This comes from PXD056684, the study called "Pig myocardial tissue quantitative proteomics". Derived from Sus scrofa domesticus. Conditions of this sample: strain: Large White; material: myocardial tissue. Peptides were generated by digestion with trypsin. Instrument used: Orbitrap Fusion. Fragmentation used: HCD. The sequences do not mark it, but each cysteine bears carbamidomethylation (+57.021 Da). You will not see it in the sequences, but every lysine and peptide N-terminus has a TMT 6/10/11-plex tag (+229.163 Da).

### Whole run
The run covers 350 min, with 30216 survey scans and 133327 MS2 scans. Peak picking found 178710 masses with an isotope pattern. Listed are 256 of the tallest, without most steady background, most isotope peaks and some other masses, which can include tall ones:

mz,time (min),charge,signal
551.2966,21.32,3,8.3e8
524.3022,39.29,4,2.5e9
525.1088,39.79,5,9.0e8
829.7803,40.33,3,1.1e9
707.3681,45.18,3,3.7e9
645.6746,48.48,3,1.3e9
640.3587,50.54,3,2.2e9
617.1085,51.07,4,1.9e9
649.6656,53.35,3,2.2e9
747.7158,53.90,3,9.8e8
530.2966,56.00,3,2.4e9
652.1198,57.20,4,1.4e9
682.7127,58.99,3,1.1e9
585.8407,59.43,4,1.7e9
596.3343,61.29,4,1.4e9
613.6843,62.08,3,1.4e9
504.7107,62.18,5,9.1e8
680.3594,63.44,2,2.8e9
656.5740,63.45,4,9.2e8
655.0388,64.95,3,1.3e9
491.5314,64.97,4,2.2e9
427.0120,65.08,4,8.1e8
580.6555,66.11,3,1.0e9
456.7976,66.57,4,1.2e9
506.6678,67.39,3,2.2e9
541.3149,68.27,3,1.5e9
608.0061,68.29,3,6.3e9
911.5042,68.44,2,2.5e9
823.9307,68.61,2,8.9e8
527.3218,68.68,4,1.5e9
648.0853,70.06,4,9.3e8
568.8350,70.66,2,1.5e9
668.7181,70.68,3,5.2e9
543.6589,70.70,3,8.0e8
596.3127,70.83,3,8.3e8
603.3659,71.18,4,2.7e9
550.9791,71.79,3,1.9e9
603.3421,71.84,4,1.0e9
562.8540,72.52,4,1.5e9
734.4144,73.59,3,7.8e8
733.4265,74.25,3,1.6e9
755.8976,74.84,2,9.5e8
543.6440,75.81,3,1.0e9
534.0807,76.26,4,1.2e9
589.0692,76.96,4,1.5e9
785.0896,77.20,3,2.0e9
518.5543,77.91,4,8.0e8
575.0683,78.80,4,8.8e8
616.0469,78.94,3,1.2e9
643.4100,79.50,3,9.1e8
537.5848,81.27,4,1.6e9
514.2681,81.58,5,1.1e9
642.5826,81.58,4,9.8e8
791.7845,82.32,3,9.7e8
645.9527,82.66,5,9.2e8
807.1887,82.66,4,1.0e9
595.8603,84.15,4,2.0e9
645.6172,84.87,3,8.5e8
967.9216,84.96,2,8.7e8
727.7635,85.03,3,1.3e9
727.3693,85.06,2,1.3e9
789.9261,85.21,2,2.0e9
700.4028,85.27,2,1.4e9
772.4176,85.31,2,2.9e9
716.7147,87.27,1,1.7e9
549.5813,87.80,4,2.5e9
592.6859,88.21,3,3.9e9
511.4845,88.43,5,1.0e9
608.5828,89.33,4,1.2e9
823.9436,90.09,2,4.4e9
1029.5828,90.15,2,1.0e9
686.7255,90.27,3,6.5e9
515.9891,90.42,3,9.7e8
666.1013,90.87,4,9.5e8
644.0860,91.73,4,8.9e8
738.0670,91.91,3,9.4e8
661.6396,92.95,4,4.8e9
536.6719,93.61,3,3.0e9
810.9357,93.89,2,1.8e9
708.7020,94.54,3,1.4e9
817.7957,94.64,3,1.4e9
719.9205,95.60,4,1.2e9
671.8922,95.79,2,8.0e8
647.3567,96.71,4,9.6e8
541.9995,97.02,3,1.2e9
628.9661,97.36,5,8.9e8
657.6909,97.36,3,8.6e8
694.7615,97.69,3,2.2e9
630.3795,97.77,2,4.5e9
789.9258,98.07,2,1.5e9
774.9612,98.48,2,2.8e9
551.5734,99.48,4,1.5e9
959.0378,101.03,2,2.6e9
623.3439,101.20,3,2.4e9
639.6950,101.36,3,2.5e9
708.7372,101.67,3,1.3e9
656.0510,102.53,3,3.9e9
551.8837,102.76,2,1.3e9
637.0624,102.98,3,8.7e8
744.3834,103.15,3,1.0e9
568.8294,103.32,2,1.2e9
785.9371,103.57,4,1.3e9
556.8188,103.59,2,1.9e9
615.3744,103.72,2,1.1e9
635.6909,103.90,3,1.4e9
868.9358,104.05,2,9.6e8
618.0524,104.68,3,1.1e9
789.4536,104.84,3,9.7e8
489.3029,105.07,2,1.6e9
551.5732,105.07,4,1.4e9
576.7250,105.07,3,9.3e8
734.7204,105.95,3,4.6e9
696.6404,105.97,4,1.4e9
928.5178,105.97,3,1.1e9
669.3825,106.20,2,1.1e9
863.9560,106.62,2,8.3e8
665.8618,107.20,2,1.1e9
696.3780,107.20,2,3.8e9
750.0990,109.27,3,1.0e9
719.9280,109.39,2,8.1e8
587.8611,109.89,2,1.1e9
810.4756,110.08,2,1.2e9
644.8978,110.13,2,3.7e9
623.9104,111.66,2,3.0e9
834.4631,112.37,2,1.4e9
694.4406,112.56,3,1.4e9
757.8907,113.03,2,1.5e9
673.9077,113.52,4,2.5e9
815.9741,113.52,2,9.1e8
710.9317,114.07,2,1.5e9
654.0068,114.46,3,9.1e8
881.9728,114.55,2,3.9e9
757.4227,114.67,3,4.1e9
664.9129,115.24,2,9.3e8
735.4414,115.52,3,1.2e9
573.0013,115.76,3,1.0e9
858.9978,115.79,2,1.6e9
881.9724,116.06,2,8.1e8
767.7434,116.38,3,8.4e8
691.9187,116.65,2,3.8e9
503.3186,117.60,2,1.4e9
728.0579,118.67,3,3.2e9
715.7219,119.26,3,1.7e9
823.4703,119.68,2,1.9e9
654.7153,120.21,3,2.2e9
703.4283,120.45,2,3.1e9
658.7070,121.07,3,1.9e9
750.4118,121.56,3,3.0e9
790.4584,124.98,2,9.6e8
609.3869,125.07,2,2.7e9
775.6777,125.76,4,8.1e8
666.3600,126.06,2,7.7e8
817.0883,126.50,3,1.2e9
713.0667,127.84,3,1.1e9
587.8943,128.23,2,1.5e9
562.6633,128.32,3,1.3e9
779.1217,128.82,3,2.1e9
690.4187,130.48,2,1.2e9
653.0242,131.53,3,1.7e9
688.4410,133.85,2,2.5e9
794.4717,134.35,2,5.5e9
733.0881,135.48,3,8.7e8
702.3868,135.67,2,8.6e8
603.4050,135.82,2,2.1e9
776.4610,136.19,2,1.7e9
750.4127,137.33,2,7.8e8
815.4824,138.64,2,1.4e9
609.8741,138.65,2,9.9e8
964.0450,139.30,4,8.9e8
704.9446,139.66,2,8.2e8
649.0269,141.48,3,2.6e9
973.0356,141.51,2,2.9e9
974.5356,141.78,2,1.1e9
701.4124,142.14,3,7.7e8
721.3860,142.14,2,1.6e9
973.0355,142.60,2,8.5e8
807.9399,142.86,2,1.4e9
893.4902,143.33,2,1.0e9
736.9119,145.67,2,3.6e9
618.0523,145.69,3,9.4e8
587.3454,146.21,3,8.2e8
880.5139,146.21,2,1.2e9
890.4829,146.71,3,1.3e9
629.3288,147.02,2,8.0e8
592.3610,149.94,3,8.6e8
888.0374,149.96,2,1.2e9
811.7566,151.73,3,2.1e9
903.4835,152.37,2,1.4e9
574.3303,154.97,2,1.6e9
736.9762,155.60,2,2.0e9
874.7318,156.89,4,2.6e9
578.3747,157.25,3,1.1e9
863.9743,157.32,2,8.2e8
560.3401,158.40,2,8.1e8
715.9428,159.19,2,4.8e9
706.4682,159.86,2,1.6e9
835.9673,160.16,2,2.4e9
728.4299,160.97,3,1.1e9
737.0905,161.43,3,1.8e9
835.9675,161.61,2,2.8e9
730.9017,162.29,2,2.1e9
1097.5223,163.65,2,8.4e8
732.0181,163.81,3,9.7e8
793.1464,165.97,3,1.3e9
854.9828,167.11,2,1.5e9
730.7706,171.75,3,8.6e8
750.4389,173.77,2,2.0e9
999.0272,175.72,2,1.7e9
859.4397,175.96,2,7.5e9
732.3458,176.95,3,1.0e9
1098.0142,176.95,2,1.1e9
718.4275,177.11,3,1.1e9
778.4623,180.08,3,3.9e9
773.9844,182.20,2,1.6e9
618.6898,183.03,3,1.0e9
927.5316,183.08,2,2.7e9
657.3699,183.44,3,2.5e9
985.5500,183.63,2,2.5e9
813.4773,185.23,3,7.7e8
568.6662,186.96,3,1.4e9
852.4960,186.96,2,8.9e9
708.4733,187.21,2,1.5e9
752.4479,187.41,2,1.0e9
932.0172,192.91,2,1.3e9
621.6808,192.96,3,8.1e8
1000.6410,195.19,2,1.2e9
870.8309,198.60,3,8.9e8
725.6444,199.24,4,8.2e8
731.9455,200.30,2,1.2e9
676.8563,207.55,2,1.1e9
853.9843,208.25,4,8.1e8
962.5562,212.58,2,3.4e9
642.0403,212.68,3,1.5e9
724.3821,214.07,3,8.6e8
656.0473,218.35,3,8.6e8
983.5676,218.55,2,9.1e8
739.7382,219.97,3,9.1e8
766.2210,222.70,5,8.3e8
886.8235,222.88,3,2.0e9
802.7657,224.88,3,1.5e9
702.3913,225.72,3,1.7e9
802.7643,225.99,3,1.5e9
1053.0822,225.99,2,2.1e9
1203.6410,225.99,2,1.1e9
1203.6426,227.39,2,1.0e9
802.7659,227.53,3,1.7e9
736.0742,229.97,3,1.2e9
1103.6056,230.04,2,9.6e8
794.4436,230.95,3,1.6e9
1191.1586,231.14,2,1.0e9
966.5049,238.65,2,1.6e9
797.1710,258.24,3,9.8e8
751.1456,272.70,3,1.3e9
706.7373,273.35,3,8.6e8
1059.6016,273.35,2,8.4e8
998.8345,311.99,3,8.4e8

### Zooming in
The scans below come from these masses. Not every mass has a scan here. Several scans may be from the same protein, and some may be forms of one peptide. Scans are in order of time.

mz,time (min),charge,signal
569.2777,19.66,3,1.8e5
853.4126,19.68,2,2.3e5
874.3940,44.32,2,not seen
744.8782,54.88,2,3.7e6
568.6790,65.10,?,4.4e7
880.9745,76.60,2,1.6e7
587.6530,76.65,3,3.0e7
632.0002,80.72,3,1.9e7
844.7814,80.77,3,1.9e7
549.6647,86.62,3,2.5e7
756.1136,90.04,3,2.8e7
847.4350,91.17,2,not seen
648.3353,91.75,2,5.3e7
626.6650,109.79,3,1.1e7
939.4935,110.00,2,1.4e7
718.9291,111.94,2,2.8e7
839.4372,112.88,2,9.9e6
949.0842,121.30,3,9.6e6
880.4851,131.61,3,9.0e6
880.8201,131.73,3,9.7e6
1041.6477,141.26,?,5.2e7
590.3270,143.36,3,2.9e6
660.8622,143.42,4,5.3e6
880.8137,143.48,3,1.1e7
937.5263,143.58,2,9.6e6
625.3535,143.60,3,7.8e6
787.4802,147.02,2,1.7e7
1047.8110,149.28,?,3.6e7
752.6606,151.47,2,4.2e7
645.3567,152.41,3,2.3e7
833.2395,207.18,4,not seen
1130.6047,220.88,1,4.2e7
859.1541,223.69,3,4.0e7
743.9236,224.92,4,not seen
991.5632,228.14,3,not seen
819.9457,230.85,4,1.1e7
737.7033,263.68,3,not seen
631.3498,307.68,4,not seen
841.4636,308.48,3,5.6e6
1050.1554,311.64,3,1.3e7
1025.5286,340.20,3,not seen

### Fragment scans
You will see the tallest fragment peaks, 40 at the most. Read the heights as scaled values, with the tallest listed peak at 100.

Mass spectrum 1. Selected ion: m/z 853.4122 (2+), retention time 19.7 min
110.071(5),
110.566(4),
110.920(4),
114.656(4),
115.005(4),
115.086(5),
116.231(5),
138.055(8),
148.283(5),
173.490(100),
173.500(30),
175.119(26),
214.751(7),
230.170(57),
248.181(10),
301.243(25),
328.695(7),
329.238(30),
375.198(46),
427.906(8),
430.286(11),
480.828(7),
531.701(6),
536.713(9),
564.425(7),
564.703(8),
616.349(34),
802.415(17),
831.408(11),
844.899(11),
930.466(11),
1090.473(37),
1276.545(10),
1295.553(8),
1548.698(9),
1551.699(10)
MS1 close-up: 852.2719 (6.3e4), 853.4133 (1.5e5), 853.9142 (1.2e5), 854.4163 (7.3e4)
Best candidate: VTADGEQTGQDAER
Probability: 99%
Other candidates: nothing close
Fragment assignments: {"y1": 175.12, "cleaved tag": 230.17, "a1": 301.24, "b1": 329.24, "y3": 375.20, "b2": 430.29, "b4": 616.35, "b6": 802.42, "precursor-NH3²⁺": 844.90, "b7": 930.47, "y10": 1090.47, "y12": 1276.55}

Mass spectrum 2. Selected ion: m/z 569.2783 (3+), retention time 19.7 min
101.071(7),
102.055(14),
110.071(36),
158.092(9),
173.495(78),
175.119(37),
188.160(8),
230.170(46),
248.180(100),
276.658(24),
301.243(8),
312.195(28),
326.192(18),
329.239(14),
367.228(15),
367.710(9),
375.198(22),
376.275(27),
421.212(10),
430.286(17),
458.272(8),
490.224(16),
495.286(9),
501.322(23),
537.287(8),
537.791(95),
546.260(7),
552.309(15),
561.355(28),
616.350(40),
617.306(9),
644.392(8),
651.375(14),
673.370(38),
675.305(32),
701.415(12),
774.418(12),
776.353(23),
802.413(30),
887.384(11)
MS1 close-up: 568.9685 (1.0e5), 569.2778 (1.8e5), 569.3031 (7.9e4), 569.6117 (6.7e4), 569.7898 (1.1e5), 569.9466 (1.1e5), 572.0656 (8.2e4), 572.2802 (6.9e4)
The same neutral mass as scan 1, at another charge and at about the same time. Recurring here: scan 1's b1, b2, b4, b6, y1 and y3.
Best candidate: VTADGEQTGQDAER
Probability: 99%
Other candidates: nothing close
Fragment assignments: {"immonium Q": 101.07, "immonium E": 102.06, "y1-NH3": 158.09, "y1": 175.12, "cleaved tag": 230.17, "a1": 301.24, "b1": 329.24, "y3": 375.20, "b2": 430.29, "y4": 490.22, "b3": 501.32, "b4": 616.35, "b5": 673.37, "y6": 675.31, "a6": 774.42, "y7": 776.35, "b6": 802.41, "y8-NH3": 887.38}

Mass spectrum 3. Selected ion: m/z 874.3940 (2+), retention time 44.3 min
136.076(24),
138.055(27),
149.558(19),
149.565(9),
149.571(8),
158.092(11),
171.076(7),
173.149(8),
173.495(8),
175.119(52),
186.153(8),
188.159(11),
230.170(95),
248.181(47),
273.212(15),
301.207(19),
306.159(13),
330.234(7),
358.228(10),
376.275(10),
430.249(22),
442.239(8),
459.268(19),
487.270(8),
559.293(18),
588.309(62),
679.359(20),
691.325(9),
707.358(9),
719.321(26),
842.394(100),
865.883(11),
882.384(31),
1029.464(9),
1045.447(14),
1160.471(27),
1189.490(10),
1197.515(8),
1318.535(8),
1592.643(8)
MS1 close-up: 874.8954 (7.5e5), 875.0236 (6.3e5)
Best candidate: AEECYYDENVAR
Probability: 99%
Other candidates: nothing close
Fragment assignments: {"immonium Y": 136.08, "y1-NH3": 158.09, "y1": 175.12, "cleaved tag": 230.17, "a1": 273.21, "b1": 301.21, "b2": 430.25, "y4-NH3": 442.24, "y4": 459.27, "b3": 559.29, "y5": 588.31, "a4": 691.33, "b4": 719.32, "precursor-NH3²⁺": 865.88, "b5": 882.38, "y8": 1029.46, "b6": 1045.45, "b7": 1160.47, "y9": 1189.49, "y10": 1318.54}

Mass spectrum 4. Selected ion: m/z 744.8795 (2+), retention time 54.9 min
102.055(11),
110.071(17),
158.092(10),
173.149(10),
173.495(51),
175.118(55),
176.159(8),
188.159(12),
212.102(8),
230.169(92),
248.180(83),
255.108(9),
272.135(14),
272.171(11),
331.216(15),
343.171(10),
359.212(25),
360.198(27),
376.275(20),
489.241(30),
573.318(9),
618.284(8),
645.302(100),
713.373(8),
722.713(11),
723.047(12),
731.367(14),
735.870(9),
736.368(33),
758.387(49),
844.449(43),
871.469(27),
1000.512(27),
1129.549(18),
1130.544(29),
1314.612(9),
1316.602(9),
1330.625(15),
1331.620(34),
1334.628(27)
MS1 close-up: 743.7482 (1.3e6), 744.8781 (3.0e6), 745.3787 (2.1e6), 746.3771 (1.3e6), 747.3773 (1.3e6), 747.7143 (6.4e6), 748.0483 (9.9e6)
Best candidate: EGNDILEEANR
Probability: 99%
Other candidates: nothing close
Fragment assignments: {"immonium E": 102.06, "y1-NH3": 158.09, "y1": 175.12, "cleaved tag": 230.17, "y2-NH3": 272.14, "a1": 331.22, "y3-NH3": 343.17, "b1": 359.21, "y3": 360.20, "y4": 489.24, "y5": 618.28, "b4": 645.30, "y6": 731.37, "precursor-H2O²⁺": 735.87, "precursor-NH3²⁺": 736.37, "b5": 758.39, "y7": 844.45, "b6": 871.47, "b7": 1000.51, "b8": 1129.55, "y10": 1130.54}

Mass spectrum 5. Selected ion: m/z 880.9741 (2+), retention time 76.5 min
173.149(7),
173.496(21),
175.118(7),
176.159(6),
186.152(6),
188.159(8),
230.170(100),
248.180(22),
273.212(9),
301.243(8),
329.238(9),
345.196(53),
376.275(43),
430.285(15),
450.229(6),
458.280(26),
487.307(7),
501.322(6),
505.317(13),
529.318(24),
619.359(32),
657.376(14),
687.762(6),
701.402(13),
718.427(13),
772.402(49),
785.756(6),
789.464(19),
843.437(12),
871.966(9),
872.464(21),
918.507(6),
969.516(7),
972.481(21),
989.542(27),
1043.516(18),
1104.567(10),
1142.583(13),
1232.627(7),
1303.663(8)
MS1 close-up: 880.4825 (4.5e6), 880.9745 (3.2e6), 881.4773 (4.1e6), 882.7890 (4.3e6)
Best candidate: DLAQDAEAVNEK
Probability: 99%
Other candidates: nothing close
Fragment assignments: {"cleaved tag": 230.17, "b1": 345.20, "y1": 376.28, "a2": 430.29, "b2": 458.28, "y2-H2O": 487.31, "a3": 501.32, "y2": 505.32, "b3": 529.32, "y3": 619.36, "b4": 657.38, "y4-NH3": 701.40, "y4": 718.43, "b5": 772.40, "y5": 789.46, "b6": 843.44, "precursor-H2O²⁺": 871.97, "precursor-NH3²⁺": 872.46, "y6": 918.51, "b7": 972.48, "y7": 989.54, "b8": 1043.52, "y8": 1104.57, "b9": 1142.58, "y9": 1232.63, "y10": 1303.66}

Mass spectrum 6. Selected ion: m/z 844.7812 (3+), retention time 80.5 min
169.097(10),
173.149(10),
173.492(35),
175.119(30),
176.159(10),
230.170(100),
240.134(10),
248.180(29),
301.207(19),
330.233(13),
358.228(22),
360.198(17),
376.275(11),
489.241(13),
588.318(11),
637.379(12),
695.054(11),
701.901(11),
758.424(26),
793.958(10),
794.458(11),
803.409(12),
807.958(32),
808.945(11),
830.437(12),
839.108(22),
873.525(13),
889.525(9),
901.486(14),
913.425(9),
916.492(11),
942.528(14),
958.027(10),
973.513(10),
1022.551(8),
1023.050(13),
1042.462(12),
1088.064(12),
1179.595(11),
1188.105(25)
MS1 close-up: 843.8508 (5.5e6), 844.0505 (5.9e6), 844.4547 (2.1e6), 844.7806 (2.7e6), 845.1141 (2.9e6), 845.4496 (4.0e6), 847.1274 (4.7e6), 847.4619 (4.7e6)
Against scan 4, the neutral mass is about 1043.58 Da heavier. Recurring here: scan 4's y1, y3 and y4.
Best candidate: QTENTLKEGNDILEEANR
Probability: 99%
Other candidates: nothing close
Fragment assignments: {"y1": 175.12, "cleaved tag": 230.17, "a1": 330.23, "b1": 358.23, "y3": 360.20, "y4": 489.24, "b3": 588.32, "b7²⁺": 637.38, "b8²⁺": 701.90, "b5": 803.41, "precursor-NH3³⁺": 839.11, "b12²⁺": 901.49, "b6": 916.49, "b13²⁺": 958.03, "b14²⁺": 1022.55, "b14²⁺ isotope": 1023.05, "y17²⁺": 1088.06}

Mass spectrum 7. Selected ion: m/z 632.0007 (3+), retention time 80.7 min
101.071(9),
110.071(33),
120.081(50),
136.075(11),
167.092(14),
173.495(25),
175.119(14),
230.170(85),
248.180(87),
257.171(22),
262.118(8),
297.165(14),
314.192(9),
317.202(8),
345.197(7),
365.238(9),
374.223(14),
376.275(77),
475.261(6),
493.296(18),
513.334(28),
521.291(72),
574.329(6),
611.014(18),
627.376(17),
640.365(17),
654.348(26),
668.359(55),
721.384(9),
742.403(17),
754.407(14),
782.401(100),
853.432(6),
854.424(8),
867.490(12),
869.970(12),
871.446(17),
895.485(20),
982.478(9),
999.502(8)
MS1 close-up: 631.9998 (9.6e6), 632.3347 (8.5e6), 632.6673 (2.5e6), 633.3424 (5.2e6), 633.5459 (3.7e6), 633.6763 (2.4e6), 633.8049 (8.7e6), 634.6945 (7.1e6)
Best candidate: SGFFNLQEDNHK
Probability: 99%
Other candidates: nothing close
Fragment assignments: {"immonium Q": 101.07, "immonium H": 110.07, "immonium F": 120.08, "cleaved tag": 230.17, "y2²⁺": 257.17, "internal-FN": 262.12, "y3²⁺": 314.19, "b1": 317.20, "b2": 374.22, "y1": 376.28, "a3": 493.30, "y2": 513.33, "b3": 521.29, "y3": 627.38, "a4": 640.37, "b4": 668.36, "y4": 742.40, "a5": 754.41, "b5": 782.40, "y5-H2O": 853.43, "y5-NH3": 854.42, "a6": 867.49, "y5": 871.45, "b6": 895.49, "y6-NH3": 982.48, "y6": 999.50}

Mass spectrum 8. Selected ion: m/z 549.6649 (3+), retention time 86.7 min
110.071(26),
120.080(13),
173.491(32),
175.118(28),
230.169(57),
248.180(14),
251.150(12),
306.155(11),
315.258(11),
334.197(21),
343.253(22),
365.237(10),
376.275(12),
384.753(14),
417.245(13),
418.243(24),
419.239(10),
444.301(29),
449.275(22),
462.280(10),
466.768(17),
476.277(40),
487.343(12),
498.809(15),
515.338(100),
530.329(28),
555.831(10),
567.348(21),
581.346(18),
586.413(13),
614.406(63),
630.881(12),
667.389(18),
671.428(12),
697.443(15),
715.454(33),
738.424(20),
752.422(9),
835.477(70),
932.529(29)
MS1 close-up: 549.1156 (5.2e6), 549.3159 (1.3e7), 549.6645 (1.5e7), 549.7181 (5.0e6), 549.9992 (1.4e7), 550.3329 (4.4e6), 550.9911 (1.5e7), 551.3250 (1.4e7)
Best candidate: ITAVTPPAHLIER
Probability: 99%
Other candidates: nothing close
Fragment assignments: {"immonium H": 110.07, "y1": 175.12, "cleaved tag": 230.17, "internal-HL": 251.15, "internal-PAH": 306.16, "a1": 315.26, "y5²⁺": 334.20, "b1": 343.25, "y3": 417.25, "y7²⁺": 418.24, "internal-PAHL": 419.24, "b2": 444.30, "y8²⁺": 466.77, "a3": 487.34, "b3": 515.34, "y4": 530.33, "a4": 586.41, "b4": 614.41, "y5": 667.39, "b5-H2O": 697.44, "b5": 715.45, "y6": 738.42, "y7": 835.48, "y8": 932.53}

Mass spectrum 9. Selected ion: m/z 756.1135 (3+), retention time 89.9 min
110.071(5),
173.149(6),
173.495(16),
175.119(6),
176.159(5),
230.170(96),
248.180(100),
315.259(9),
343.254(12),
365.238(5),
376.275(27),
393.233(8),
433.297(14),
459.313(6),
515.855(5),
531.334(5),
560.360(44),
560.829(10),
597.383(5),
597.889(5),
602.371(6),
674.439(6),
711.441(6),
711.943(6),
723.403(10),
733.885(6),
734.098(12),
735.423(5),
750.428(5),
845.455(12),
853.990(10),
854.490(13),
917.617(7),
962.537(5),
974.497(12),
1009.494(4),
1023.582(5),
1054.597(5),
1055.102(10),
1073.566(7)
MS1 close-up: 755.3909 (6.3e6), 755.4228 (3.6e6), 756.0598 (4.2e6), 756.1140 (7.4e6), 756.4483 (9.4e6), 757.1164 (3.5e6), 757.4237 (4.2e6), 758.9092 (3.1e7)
Best candidate: ISTAQDEVYLKPSK
Probability: 99%
Other candidates: nothing close
Fragment assignments: {"cleaved tag": 230.17, "a1": 315.26, "b1": 343.25, "y1": 376.28, "y4²⁺": 459.31, "y5²⁺": 515.86, "b3": 531.33, "y3": 560.36, "y6²⁺": 597.38, "y6²⁺ isotope": 597.89, "b4": 602.37, "y8²⁺": 711.44, "y8²⁺ isotope": 711.94, "b6": 845.46, "b11²⁺": 853.99, "b11²⁺ isotope": 854.49, "y4": 917.62, "y13²⁺": 962.54, "b7": 974.50, "b8": 1073.57}

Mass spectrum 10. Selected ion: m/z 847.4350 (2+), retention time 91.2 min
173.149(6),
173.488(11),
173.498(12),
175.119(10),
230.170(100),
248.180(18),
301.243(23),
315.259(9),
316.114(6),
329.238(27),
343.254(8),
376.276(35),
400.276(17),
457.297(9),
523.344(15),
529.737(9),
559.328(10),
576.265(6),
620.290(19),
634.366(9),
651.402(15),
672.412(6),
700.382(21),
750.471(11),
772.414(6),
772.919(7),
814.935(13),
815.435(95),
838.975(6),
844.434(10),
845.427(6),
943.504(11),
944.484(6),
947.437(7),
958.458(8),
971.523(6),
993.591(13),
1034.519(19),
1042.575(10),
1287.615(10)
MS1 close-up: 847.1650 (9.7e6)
Best candidate: ISEISM[+15.9949]EVAEQGR
Probability: 90%
Other candidates: nothing close
Fragment assignments: {"y1": 175.12, "cleaved tag": 230.17, "a1": 315.26, "b1": 343.25, "b3": 559.33, "b4": 672.41, "precursor-CH4SO²⁺": 815.44, "y9-CH4SO": 958.46, "b7-CH4SO": 971.52, "y12-CH4SO": 1287.62}

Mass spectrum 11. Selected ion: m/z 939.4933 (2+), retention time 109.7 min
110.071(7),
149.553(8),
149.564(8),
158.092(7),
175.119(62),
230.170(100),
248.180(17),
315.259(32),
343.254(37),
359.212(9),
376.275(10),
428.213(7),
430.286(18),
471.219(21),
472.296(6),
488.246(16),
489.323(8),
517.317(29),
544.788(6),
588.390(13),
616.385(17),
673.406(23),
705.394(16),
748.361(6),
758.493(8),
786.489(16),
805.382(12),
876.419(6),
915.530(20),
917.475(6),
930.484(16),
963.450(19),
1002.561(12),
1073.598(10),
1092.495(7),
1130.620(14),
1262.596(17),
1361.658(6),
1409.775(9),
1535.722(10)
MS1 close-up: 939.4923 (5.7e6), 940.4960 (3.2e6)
Best candidate: LSSVGLESAGPYPTDR
Probability: 99%
Other candidates: nothing close
Fragment assignments: {"y1-NH3": 158.09, "y1": 175.12, "cleaved tag": 230.17, "a1": 315.26, "b1": 343.25, "b2": 430.29, "y4-NH3": 471.22, "y4": 488.25, "a3": 489.32, "b3": 517.32, "a4": 588.39, "b4": 616.39, "b5": 673.41, "y6": 748.36, "a6": 758.49, "b6": 786.49, "y7": 805.38, "y8": 876.42, "b7": 915.53, "precursor-H2O²⁺": 930.48, "y9": 963.45, "b8": 1002.56, "b9": 1073.60, "y10": 1092.50, "b10": 1130.62, "y12": 1262.60, "y13": 1361.66, "y15": 1535.72}

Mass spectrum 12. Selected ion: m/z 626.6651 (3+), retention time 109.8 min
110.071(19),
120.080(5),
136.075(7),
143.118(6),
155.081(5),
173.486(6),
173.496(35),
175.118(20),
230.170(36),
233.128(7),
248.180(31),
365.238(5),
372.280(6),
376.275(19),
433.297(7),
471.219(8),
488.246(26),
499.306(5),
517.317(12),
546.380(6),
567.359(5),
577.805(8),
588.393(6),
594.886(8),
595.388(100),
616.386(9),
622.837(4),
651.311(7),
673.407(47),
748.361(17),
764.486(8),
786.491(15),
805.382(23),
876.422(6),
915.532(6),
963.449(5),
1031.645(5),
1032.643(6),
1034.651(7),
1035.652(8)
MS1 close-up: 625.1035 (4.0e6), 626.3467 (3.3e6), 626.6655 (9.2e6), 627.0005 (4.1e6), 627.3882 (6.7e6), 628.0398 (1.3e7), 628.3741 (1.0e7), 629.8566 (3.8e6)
The same neutral mass as scan 11, at another charge and at about the same time. The peaks in common include scan 11's b6, b7, y1, y4, y6, y7, y8 and y9.
Best candidate: LSSVGLESAGPYPTDR
Probability: 99%
Other candidates: nothing close
Fragment assignments: {"immonium Y": 136.08, "y1": 175.12, "cleaved tag": 230.17, "y4-NH3": 471.22, "y4": 488.25, "b3-H2O": 499.31, "b3": 517.32, "a4": 588.39, "b4": 616.39, "y5": 651.31, "b5": 673.41, "y6": 748.36, "b6": 786.49, "y7": 805.38, "y8": 876.42, "b7": 915.53, "y9": 963.45}

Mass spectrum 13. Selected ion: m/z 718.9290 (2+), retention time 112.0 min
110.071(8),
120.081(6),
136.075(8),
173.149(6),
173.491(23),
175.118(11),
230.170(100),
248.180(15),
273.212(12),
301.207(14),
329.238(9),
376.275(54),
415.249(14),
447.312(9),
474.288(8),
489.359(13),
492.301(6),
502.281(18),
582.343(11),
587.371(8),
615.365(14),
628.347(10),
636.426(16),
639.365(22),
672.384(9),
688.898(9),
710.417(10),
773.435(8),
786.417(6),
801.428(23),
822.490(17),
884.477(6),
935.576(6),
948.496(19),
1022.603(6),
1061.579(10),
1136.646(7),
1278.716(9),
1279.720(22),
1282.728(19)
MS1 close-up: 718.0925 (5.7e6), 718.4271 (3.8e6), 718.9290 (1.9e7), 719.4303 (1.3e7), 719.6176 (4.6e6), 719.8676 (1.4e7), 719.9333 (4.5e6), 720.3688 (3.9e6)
Best candidate: ANSLGEFIK
Probability: 99%
Other candidates: nothing close
Fragment assignments: {"immonium F": 120.08, "cleaved tag": 230.17, "a1": 273.21, "b1": 301.21, "y1": 376.28, "b2": 415.25, "a3": 474.29, "y2": 489.36, "b3": 502.28, "a4": 587.37, "b4": 615.37, "y3": 636.43, "b5": 672.38, "precursor-NH3²⁺": 710.42, "a6": 773.44, "b6": 801.43, "y5": 822.49, "y6": 935.58, "b7": 948.50, "y7": 1022.60, "b8": 1061.58, "y8": 1136.65}

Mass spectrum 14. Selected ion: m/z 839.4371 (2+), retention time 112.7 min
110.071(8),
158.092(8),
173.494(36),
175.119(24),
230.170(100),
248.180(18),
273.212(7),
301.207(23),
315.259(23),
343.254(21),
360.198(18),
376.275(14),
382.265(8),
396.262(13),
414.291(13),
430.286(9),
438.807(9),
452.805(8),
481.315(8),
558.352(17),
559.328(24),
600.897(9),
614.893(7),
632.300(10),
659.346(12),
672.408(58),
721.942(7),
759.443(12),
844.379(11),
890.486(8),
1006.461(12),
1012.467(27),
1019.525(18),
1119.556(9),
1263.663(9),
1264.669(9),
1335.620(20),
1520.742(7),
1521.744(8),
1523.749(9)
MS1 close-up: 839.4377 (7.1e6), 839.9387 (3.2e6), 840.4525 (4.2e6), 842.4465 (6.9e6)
Relative to scan 10, the neutral mass is about 16.00 Da lighter. Shared peaks include scan 10's b1, b3, b4 and y1.
Best candidate: ISEISMEVAEQGR
Probability: 99%
Other candidates: nothing close
Fragment assignments: {"y1-NH3": 158.09, "y1": 175.12, "cleaved tag": 230.17, "a1": 315.26, "b1": 343.25, "y3": 360.20, "b2": 430.29, "b3": 559.33, "y6": 659.35, "b4": 672.41, "b5": 759.44, "b6": 890.49, "y9": 1006.46, "b7": 1019.53, "y12": 1335.62}

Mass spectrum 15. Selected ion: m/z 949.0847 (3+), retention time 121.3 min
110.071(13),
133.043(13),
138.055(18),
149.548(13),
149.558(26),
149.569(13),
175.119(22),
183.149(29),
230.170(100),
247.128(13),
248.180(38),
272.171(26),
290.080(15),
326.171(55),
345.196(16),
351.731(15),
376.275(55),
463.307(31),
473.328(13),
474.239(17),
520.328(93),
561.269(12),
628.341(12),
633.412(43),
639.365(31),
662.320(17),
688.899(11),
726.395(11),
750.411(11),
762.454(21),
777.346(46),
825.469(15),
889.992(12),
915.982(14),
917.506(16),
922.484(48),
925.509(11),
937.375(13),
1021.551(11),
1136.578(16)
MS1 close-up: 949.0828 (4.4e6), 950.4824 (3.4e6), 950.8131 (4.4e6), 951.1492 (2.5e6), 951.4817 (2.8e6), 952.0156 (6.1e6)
Best candidate: DESTDCCGDNDPIDVCEIGSK as its M+1 isotope
Probability: 98%
Other candidates: nothing close
Fragment assignments: {"immonium C(cam)": 133.04, "cleaved tag": 230.17, "internal-CE": 290.08, "internal-DPI": 326.17, "b1": 345.20, "y1": 376.28, "y2": 463.31, "b2": 474.24, "y3": 520.33, "b3": 561.27, "y4": 633.41, "b4": 662.32, "y5": 762.45, "b5": 777.35, "y6": 922.48, "b6": 937.38, "y7": 1021.55, "y8": 1136.58}

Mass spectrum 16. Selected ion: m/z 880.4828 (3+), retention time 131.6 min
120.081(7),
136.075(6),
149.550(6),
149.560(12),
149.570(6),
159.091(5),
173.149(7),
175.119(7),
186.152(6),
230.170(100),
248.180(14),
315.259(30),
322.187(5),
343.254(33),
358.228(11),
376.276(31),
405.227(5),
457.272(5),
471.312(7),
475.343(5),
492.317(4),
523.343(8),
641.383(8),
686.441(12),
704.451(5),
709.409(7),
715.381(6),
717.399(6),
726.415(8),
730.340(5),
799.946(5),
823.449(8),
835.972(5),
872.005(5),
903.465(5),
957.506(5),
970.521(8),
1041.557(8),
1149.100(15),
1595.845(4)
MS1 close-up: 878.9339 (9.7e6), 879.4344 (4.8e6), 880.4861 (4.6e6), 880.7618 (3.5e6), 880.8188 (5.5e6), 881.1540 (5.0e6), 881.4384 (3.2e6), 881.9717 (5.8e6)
Best candidate: IPEGKPENQFAFNGEFK
Probability: 99%
Other candidates: nothing close
Fragment assignments: {"immonium F": 120.08, "cleaved tag": 230.17, "a1": 315.26, "b1": 343.25, "y1": 376.28, "b5²⁺": 492.32, "y2": 523.34, "internal-PEGK": 641.38, "y4": 709.41, "b9²⁺": 726.42, "b10²⁺": 799.95, "y5": 823.45, "b13-NH3²⁺": 957.51, "y6": 970.52, "y7": 1041.56, "y16²⁺": 1149.10}

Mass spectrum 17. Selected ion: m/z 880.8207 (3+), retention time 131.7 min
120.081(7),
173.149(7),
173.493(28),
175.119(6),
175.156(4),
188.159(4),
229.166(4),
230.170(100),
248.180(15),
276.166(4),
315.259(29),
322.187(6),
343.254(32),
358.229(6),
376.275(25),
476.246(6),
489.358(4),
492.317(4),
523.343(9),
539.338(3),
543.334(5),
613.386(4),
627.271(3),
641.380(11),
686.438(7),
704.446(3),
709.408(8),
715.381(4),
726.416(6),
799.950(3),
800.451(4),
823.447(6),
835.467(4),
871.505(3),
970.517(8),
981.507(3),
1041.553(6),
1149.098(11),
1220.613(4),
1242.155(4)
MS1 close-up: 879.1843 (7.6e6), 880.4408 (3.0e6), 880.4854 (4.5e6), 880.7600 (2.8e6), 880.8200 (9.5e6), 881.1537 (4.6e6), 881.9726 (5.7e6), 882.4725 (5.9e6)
Best candidate: IPEGKPENQFAFNGEFK as its M+1 isotope
Probability: 99%
Other candidates: nothing close
Fragment assignments: {"immonium F": 120.08, "cleaved tag": 230.17, "a1": 315.26, "b1": 343.25, "y1": 376.28, "b5²⁺": 492.32, "y2": 523.34, "internal-PEGK": 641.38, "y4": 709.41, "b9²⁺": 726.42, "b10²⁺": 799.95, "b10²⁺ isotope": 800.45, "y5": 823.45, "b11²⁺": 835.47, "y6": 970.52, "y7": 1041.55, "y16²⁺": 1149.10}

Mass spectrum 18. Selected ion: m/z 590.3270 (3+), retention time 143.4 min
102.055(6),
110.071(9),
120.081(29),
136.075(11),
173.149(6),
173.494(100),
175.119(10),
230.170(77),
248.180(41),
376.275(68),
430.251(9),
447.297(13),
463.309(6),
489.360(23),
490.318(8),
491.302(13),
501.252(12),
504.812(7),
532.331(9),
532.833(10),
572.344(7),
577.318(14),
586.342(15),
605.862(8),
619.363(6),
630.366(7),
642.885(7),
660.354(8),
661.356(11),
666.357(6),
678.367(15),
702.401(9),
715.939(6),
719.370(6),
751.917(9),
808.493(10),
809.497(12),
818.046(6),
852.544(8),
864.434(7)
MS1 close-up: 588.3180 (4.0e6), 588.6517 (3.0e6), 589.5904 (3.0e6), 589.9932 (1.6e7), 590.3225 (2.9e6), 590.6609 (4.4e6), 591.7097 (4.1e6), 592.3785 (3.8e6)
Best candidate: no confident match

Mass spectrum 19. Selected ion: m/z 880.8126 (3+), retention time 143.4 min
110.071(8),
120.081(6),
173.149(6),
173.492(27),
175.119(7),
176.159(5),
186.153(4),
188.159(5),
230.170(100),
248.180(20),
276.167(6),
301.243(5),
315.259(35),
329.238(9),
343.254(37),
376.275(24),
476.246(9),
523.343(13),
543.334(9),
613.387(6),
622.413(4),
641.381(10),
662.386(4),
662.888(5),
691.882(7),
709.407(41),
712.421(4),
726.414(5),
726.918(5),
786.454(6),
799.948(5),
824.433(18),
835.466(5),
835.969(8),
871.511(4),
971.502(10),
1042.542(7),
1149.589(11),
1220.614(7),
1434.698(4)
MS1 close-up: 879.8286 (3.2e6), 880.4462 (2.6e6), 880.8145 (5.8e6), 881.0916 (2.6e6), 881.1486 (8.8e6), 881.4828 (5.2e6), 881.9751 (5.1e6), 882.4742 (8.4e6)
Relative to scan 16, this peptide measures about 0.99 Da heavier. The peaks in common include that scan's b1, b9²⁺, b10²⁺, y1, y2 and y4. Shifted by that mass, divided by the ion's charge: that scan's y5 to 824.43, y6 to 971.50, y7 to 1042.54, y16²⁺ to 1149.59.
Best candidate: IPEGKPENQFAFN[+0.9840]GEFK
Probability: 99%
Other candidates: nothing close
Fragment assignments: {"immonium F": 120.08, "cleaved tag": 230.17, "a1": 315.26, "b1": 343.25, "y1": 376.28, "y2": 523.34, "internal-PEGK": 641.38, "b8²⁺": 662.39, "b8²⁺ isotope": 662.89, "y4": 709.41, "b9²⁺": 726.41, "b9²⁺ isotope": 726.92, "b10²⁺": 799.95, "y5": 824.43, "b11²⁺": 835.47, "b11²⁺ isotope": 835.97, "y6": 971.50, "y7": 1042.54, "y16²⁺": 1149.59}

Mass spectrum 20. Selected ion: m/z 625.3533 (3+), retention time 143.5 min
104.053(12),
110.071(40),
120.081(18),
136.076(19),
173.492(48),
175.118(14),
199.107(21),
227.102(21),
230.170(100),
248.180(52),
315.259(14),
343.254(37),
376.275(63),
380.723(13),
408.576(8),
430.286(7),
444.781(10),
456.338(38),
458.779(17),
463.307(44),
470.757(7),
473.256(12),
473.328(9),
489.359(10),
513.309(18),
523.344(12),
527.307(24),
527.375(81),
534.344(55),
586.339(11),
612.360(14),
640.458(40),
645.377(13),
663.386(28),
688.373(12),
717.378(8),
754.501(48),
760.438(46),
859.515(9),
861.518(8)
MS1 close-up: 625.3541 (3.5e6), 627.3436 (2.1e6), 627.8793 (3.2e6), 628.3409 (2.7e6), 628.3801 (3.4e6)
Best candidate: LIAINMNDPEASK
Probability: 99%
Other candidates: nothing close
Fragment assignments: {"immonium M": 104.05, "internal-PE-CO": 199.11, "internal-PE": 227.10, "cleaved tag": 230.17, "a1": 315.26, "b1": 343.25, "y1": 376.28, "y5²⁺": 380.72, "b2": 456.34, "y2": 463.31, "b3": 527.38, "y3": 534.34, "b4": 640.46, "y4-H2O": 645.38, "y4": 663.39, "b5": 754.50, "y5": 760.44}

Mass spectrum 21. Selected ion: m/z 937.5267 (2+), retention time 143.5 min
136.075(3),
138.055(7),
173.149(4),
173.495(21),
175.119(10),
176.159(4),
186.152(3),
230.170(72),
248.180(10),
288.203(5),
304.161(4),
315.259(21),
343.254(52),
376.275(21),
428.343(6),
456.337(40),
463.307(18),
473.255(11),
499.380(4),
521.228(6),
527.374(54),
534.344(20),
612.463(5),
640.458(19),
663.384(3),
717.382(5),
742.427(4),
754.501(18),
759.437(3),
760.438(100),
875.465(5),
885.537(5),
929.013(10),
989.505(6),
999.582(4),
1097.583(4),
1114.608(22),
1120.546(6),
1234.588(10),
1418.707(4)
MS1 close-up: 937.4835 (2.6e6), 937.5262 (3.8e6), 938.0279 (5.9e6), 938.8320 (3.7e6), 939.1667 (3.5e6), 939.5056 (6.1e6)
The same neutral mass as scan 20, in a different charge state and at about the same time. Recurring here: that scan's b3, b4, b5, y1, y2, y3, y4 and y5.
Best candidate: LIAINMNDPEASK
Probability: 99%
Other candidates: nothing close
Fragment assignments: {"cleaved tag": 230.17, "a1": 315.26, "b1": 343.25, "y1": 376.28, "a2": 428.34, "b2": 456.34, "y2": 463.31, "a3": 499.38, "b3": 527.37, "y3": 534.34, "a4": 612.46, "b4": 640.46, "y4": 663.38, "y5-H2O": 742.43, "b5": 754.50, "y5": 760.44, "y6": 875.47, "b6": 885.54, "precursor-NH3²⁺": 929.01, "y7": 989.51, "b7": 999.58, "b8-NH3": 1097.58, "b8": 1114.61, "y8": 1120.55, "y9": 1234.59, "y11": 1418.71}

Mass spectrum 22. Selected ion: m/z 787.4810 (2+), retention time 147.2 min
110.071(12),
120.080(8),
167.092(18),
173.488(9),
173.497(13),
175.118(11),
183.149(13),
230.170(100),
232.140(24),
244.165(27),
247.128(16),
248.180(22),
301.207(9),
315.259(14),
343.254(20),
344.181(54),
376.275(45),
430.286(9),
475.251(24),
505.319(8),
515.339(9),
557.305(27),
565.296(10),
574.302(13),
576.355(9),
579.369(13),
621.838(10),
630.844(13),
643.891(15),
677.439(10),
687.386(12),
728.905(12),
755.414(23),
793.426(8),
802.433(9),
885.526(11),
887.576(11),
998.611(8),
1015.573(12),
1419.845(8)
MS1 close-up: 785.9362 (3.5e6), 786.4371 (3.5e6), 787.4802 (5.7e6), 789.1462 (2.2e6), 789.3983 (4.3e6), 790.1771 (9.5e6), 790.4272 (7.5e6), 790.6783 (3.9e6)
Best candidate: ISGGLEVLAEK
Probability: 99%
Other candidates: nothing close
Fragment assignments: {"cleaved tag": 230.17, "a1": 315.26, "b1": 343.25, "y1": 376.28, "b2": 430.29, "y2": 505.32, "y3": 576.36, "b7": 885.53, "b8": 998.61}

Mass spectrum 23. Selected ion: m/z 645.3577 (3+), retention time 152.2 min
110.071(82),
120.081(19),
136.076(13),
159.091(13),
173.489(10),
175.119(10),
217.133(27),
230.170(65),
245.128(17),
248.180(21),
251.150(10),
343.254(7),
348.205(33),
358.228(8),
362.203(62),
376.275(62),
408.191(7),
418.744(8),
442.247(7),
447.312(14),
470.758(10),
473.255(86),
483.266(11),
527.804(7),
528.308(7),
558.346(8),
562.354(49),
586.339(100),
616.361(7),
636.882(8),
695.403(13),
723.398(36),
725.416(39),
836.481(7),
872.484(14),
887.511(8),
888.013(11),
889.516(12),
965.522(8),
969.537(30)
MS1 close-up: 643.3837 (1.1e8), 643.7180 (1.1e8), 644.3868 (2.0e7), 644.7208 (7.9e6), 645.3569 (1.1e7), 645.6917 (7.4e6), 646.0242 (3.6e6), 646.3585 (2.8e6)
Best candidate: QDLHLEPFYWK
Probability: 99%
Other candidates: nothing close
Fragment assignments: {"immonium H": 110.07, "immonium F": 120.08, "immonium Y": 136.08, "immonium W": 159.09, "internal-PF-CO": 217.13, "cleaved tag": 230.17, "internal-PF": 245.13, "internal-LH": 251.15, "b1": 358.23, "b4²⁺": 362.20, "y1": 376.28, "internal-PFY": 408.19, "b5²⁺": 418.74, "b2": 473.26, "b6²⁺": 483.27, "a3": 558.35, "y2": 562.35, "b3": 586.34, "a4": 695.40, "b4": 723.40, "y3": 725.42, "b5": 836.48, "y4": 872.48, "b6": 965.52, "y5": 969.54}

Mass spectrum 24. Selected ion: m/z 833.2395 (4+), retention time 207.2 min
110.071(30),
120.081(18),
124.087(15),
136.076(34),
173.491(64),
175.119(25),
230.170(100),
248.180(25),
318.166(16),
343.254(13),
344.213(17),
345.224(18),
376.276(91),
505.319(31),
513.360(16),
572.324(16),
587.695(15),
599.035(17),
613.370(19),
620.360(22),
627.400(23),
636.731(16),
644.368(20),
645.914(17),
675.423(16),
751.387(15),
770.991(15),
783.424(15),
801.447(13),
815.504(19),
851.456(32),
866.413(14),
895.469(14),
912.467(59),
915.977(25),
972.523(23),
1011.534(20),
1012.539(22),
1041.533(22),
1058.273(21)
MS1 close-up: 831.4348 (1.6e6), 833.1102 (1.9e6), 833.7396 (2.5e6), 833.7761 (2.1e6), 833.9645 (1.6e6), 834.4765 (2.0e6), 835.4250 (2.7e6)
Best candidate: NLDTQKEVAEDELVAAEGLLKK
Probability: 90%
Other candidates: nothing close
Fragment assignments: {"cleaved tag": 230.17, "b1": 344.21, "y1": 376.28, "b3": 572.32, "b7²⁺": 644.37, "b5-H2O": 783.42, "b11²⁺": 851.46, "b12²⁺": 915.98, "b13²⁺": 972.52}
Likely co-fragmented peptide: GVSFYEVPPHLFAVADTVYR, charge 3, m/z 832.78; its peaks: y1 175.12, b4 620.36, b6 912.47, b7 1011.53, y9 1041.53

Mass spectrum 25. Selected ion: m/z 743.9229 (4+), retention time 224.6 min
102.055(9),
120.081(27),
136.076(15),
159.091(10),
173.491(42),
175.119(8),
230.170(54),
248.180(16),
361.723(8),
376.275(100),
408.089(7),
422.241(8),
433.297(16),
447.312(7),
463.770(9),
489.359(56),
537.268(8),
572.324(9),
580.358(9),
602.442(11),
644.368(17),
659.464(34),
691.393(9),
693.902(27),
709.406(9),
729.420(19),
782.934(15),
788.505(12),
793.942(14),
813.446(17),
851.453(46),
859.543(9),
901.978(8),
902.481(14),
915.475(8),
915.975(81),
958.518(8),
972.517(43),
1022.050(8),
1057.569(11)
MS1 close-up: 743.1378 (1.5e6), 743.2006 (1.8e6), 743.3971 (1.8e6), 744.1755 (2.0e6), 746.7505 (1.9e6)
Against scan 24, this peptide measures about 357.27 Da lighter. Shared peaks include scan 24's b3, b7²⁺, b11²⁺, b12²⁺, b13²⁺ and y1.
Best candidate: NLDTQKEVAEDELVAAEGLLK
Probability: 99%
Other candidates: nothing close
Fragment assignments: {"immonium E": 102.06, "cleaved tag": 230.17, "y1": 376.28, "y2": 489.36, "b3": 572.32, "y3": 602.44, "b7²⁺": 644.37, "y4": 659.46, "b8²⁺": 693.90, "b9²⁺": 729.42, "y5": 788.51, "b10²⁺": 793.94, "b11²⁺": 851.45, "y6": 859.54, "b12²⁺": 915.98, "b13²⁺": 972.52, "b14²⁺": 1022.05, "b15²⁺": 1057.57}

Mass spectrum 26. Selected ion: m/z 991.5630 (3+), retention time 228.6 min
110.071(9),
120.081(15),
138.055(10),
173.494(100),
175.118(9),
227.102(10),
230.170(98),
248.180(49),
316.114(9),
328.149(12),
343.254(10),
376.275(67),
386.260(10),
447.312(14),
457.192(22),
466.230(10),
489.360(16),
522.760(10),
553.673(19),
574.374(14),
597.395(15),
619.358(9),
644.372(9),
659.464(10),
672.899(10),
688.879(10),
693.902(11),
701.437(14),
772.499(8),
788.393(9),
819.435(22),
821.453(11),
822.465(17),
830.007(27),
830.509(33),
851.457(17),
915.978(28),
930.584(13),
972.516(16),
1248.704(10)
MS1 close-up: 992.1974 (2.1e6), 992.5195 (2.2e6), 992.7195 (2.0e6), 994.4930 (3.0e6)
Same neutral mass as scan 25, in a different charge state, but 4 min later. The peaks in common include scan 25's b7²⁺, b8²⁺, b11²⁺, b12²⁺, b13²⁺, y1, y2 and y4.
Best candidate: NLDTQKEVAEDELVAAEGLLK
Probability: 90%
Other candidates: nothing close
Fragment assignments: {"cleaved tag": 230.17, "internal-AED": 316.11, "y1": 376.28, "y2": 489.36, "b7²⁺": 644.37, "y4": 659.46, "b8²⁺": 693.90, "b11²⁺": 851.46, "b12²⁺": 915.98, "y7": 930.58, "b13²⁺": 972.52}

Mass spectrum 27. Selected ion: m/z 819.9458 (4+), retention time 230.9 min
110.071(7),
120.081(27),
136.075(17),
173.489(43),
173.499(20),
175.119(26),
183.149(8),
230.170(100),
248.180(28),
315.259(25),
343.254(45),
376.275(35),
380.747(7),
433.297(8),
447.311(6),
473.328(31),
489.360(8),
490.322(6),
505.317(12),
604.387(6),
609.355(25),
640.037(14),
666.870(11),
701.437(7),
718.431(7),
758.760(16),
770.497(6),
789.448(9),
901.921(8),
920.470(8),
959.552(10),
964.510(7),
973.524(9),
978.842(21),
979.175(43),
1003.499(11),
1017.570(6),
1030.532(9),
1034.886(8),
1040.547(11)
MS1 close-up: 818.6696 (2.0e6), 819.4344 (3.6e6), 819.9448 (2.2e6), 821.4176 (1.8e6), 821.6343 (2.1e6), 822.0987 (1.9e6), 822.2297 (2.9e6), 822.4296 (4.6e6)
Best candidate: LPTMSEDLQDKIDDLSQEIKDR
Probability: 90%
Other candidates: nothing close
Fragment assignments: {"y1": 175.12, "cleaved tag": 230.17, "a1": 315.26, "b1": 343.25, "y4²⁺": 380.75, "y8²⁺": 609.36, "y12³⁺": 640.04, "y9²⁺": 666.87, "y15³⁺": 758.76, "y12²⁺": 959.55, "b13-NH3²⁺": 964.51, "y21³⁺": 978.84, "y21³⁺ isotope": 979.18, "b7": 1003.50, "b14²⁺": 1030.53, "b21³⁺": 1034.89}

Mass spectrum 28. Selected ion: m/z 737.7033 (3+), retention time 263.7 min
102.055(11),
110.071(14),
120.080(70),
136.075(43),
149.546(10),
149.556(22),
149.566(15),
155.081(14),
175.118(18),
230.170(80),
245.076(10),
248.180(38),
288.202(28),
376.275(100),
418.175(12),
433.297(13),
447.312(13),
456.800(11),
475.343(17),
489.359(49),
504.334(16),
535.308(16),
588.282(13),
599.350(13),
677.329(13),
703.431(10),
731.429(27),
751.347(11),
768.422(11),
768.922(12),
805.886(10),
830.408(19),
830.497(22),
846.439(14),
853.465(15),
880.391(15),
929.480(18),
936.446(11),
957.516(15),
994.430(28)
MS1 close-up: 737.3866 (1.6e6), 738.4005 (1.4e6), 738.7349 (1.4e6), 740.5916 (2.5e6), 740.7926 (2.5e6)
Best candidate: NDEYENLFNMIVEVPR
Probability: 90%
Other candidates: nothing close
Fragment assignments: {"immonium E": 102.06, "immonium F": 120.08, "immonium Y": 136.08, "y1": 175.12, "cleaved tag": 230.17, "b3": 588.28, "y5": 599.35, "b4": 751.35, "b5": 880.39, "y8": 957.52, "b6": 994.43}
Likely co-fragmented peptide: FSAPVVPSSFNFGGPAPGMN, charge 3, m/z 737.04; its peaks: y4 418.18, b3 535.31, b5 731.43, b6 830.50

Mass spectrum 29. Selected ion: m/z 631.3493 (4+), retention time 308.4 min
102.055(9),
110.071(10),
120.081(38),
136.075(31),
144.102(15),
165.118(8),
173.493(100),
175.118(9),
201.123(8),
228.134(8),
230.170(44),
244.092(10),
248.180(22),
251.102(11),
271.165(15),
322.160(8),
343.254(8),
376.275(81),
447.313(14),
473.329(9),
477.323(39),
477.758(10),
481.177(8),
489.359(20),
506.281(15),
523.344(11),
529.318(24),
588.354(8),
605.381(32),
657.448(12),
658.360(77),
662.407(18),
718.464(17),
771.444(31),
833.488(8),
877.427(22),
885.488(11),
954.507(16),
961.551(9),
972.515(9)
Best candidate: LADEINSVIDYVQDIQTK
Probability: 99%
Other candidates: nothing close
Fragment assignments: {"immonium E": 102.06, "immonium Y": 136.08, "internal-IN": 228.13, "cleaved tag": 230.17, "internal-QD": 244.09, "b1": 343.25, "y1": 376.28, "y2": 477.32, "b3": 529.32, "y3-NH3": 588.35, "y3": 605.38, "b4": 658.36, "y4": 718.46, "b5": 771.44, "y5": 833.49, "b6": 885.49, "b7-H2O": 954.51, "y6": 961.55, "b7": 972.52}

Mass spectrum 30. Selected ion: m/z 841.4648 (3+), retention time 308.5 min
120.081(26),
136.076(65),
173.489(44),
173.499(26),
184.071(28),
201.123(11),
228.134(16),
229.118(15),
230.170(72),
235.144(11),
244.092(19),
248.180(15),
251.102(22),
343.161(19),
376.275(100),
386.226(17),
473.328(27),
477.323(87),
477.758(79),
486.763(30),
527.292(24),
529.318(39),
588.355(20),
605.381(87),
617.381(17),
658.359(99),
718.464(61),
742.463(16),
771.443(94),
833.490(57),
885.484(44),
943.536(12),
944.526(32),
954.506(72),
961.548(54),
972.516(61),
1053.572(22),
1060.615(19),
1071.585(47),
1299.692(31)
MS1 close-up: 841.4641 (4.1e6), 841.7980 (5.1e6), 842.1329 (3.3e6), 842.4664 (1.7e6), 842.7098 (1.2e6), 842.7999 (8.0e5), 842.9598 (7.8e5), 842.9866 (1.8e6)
The same neutral mass as scan 29, in a different charge state and at about the same time. The peaks in common include that scan's b6, b7, y1, y2, y3, y4, y5 and y6.
Best candidate: LADEINSVIDYVQDIQTK
Probability: 99%
Other candidates: nothing close
Fragment assignments: {"immonium Y": 136.08, "internal-ID-CO": 201.12, "internal-IN": 228.13, "internal-ID": 229.12, "cleaved tag": 230.17, "internal-QD": 244.09, "internal-VQD": 343.16, "y1": 376.28, "y2": 477.32, "b3": 529.32, "y3-NH3": 588.36, "y3": 605.38, "b4": 658.36, "y4": 718.46, "b5": 771.44, "y5": 833.49, "b6": 885.48, "y6-H2O": 943.54, "y6-NH3": 944.53, "b7-H2O": 954.51, "y6": 961.55, "b7": 972.52, "b8-H2O": 1053.57, "y7": 1060.62, "b8": 1071.59, "b10": 1299.69}

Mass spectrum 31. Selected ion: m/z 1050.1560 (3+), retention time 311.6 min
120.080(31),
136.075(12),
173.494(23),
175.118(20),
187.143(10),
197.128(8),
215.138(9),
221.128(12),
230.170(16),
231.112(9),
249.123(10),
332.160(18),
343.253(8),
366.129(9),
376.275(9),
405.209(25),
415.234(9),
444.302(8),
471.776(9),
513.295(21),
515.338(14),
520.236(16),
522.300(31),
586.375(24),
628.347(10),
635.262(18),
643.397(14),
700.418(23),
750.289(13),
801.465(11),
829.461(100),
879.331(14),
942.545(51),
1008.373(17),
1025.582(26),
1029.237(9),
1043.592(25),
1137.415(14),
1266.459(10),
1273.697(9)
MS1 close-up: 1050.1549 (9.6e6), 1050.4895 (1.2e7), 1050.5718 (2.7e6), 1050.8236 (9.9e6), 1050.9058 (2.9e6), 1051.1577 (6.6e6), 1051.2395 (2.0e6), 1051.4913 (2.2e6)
Best candidate: LTAAGGELTFTISYDLEEEEDDDTER
Probability: 99%
Other candidates: nothing close
Fragment assignments: {"immonium F": 120.08, "immonium Y": 136.08, "y1": 175.12, "internal-LT-CO": 187.14, "internal-LT-H2O": 197.13, "internal-LT": 215.14, "internal-TF-CO": 221.13, "cleaved tag": 230.17, "internal-TF-H2O": 231.11, "internal-TF": 249.12, "b1": 343.25, "internal-SYD": 366.13, "y3": 405.21, "b2": 444.30, "b3": 515.34, "y4": 520.24, "b4": 586.38, "y5": 635.26, "b5": 643.40, "b6": 700.42, "y6": 750.29, "a7": 801.47, "b7": 829.46, "y7": 879.33, "b8": 942.55, "y8": 1008.37, "b9-H2O": 1025.58, "b9": 1043.59, "y9": 1137.42, "y10": 1266.46, "b11-H2O": 1273.70}

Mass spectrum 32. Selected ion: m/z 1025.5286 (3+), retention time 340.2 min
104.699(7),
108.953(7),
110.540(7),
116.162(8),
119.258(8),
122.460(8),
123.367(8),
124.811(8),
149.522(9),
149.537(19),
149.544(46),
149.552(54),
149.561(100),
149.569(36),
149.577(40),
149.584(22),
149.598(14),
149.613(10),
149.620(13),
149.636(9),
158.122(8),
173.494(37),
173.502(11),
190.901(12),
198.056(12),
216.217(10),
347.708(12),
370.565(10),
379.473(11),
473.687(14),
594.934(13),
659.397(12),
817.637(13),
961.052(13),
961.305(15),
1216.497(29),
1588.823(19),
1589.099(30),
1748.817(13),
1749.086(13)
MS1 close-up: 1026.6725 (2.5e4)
Best candidate: DHTGGPYCNKCLPGFYGDPTK as its M+3 isotope
Probability: 40%
Other candidates: SIGYDDTDESHRAEHIESRTLAIAR as its M+3 isotope 5%
Fragment assignments, taking the likeliest candidate: {"b10": 1588.82, "b11": 1748.82}

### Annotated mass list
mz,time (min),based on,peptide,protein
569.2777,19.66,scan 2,VTADGEQTGQDAER,Laminin subunit alpha-2 (A0A8D1EP26)
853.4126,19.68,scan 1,VTADGEQTGQDAER,Laminin subunit alpha-2 (A0A8D1EP26)
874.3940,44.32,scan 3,AEECYYDENVAR,Laminin subunit alpha-2 (A0A8D1EP26)
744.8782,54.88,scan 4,EGNDILEEANR,Laminin subunit alpha-2 (A0A8D1EP26)
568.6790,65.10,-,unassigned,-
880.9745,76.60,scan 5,DLAQDAEAVNEK,a variant or close relative of Laminin subunit alpha-2 (A0A8D1EP26)
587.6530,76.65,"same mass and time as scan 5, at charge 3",DLAQDAEAVNEK,a variant or close relative of Laminin subunit alpha-2 (A0A8D1EP26)
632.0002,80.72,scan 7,SGFFNLQEDNHK,Laminin subunit alpha-2 (A0A8D1EP26)
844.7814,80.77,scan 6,QTENTLKEGNDILEEANR,Laminin subunit alpha-2 (A0A8D1EP26)
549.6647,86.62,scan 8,ITAVTPPAHLIER,Laminin subunit alpha-2 (A0A8D1EP26)
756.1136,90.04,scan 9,ISTAQDEVYLKPSK,Laminin subunit alpha-2 (A0A8D1EP26)
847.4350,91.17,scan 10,ISEISM[+15.9949]EVAEQGR,Laminin subunit alpha-2 (A0A8D1EP26)
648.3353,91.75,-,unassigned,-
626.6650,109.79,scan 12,LSSVGLESAGPYPTDR,Laminin subunit alpha-2 (A0A8D1EP26)
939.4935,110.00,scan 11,LSSVGLESAGPYPTDR,Laminin subunit alpha-2 (A0A8D1EP26)
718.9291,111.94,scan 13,ANSLGEFIK,Laminin subunit alpha-2 (A0A8D1EP26)
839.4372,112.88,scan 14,ISEISMEVAEQGR,Laminin subunit alpha-2 (A0A8D1EP26)
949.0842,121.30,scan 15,DESTDCCGDNDPIDVCEIGSK as its M+1 isotope,inorganic diphosphatase (A0A8D1ZSH8)
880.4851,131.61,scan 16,IPEGKPENQFAFNGEFK,inorganic diphosphatase (A0A8D1ZSH8)
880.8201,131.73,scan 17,IPEGKPENQFAFNGEFK as its M+1 isotope,inorganic diphosphatase (A0A8D1ZSH8)
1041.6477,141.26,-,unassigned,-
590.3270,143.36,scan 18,unassigned,-
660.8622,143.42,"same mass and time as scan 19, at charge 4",IPEGKPENQFAFN[+0.9840]GEFK,inorganic diphosphatase (A0A8D1ZSH8)
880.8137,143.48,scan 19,IPEGKPENQFAFN[+0.9840]GEFK,inorganic diphosphatase (A0A8D1ZSH8)
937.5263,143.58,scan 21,LIAINMNDPEASK,inorganic diphosphatase (A0A8D1ZSH8)
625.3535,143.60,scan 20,LIAINMNDPEASK,inorganic diphosphatase (A0A8D1ZSH8)
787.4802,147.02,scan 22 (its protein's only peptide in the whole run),ISGGLEVLAEK,Acidic leucine-rich nuclear phosphoprotein 32 family member (A0A8D1T3A8) (rests on one peptide)
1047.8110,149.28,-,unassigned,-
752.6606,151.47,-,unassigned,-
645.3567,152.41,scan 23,QDLHLEPFYWK,Laminin subunit alpha-2 (A0A8D1EP26)
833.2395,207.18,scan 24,NLDTQKEVAEDELVAAEGLLKK,Laminin subunit alpha-2 (A0A8D1EP26)
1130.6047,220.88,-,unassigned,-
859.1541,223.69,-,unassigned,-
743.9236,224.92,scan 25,NLDTQKEVAEDELVAAEGLLK,Laminin subunit alpha-2 (A0A8D1EP26)
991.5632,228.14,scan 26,NLDTQKEVAEDELVAAEGLLK,Laminin subunit alpha-2 (A0A8D1EP26)
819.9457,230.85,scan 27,LPTMSEDLQDKIDDLSQEIKDR,Laminin subunit alpha-2 (A0A8D1EP26)
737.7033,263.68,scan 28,NDEYENLFNMIVEVPR,inorganic diphosphatase (A0A8D1ZSH8)
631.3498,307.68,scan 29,LADEINSVIDYVQDIQTK,Laminin subunit alpha-2 (A0A8D1EP26)
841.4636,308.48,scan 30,LADEINSVIDYVQDIQTK,Laminin subunit alpha-2 (A0A8D1EP26)
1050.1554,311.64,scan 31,LTAAGGELTFTISYDLEEEEDDDTER,Laminin subunit alpha-2 (A0A8D1EP26)
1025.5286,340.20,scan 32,DHTGGPYCNKCLPGFYGDPTK as its M+3 isotope (only a guess),"Laminin subunit alpha-2 (A0A8D1EP26), if the peptide is right"

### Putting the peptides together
- Scans 1, 2, 3, 4, 5, 6, 7, 8, 9, 10, 11, 12, 13, 14, 23, 24, 25, 26, 27, 29, 30 and 31: 17 peptides of Laminin subunit alpha-2 (A0A8D1EP26) or of its close relatives. Scan 32 may belong here too.
- Scans 15, 16, 17, 19, 20, 21 and 28: 4 peptides of inorganic diphosphatase (A0A8D1ZSH8). These scans cover residues 93-108, 164-184, 212-224 and 251-267 of its 357 residues.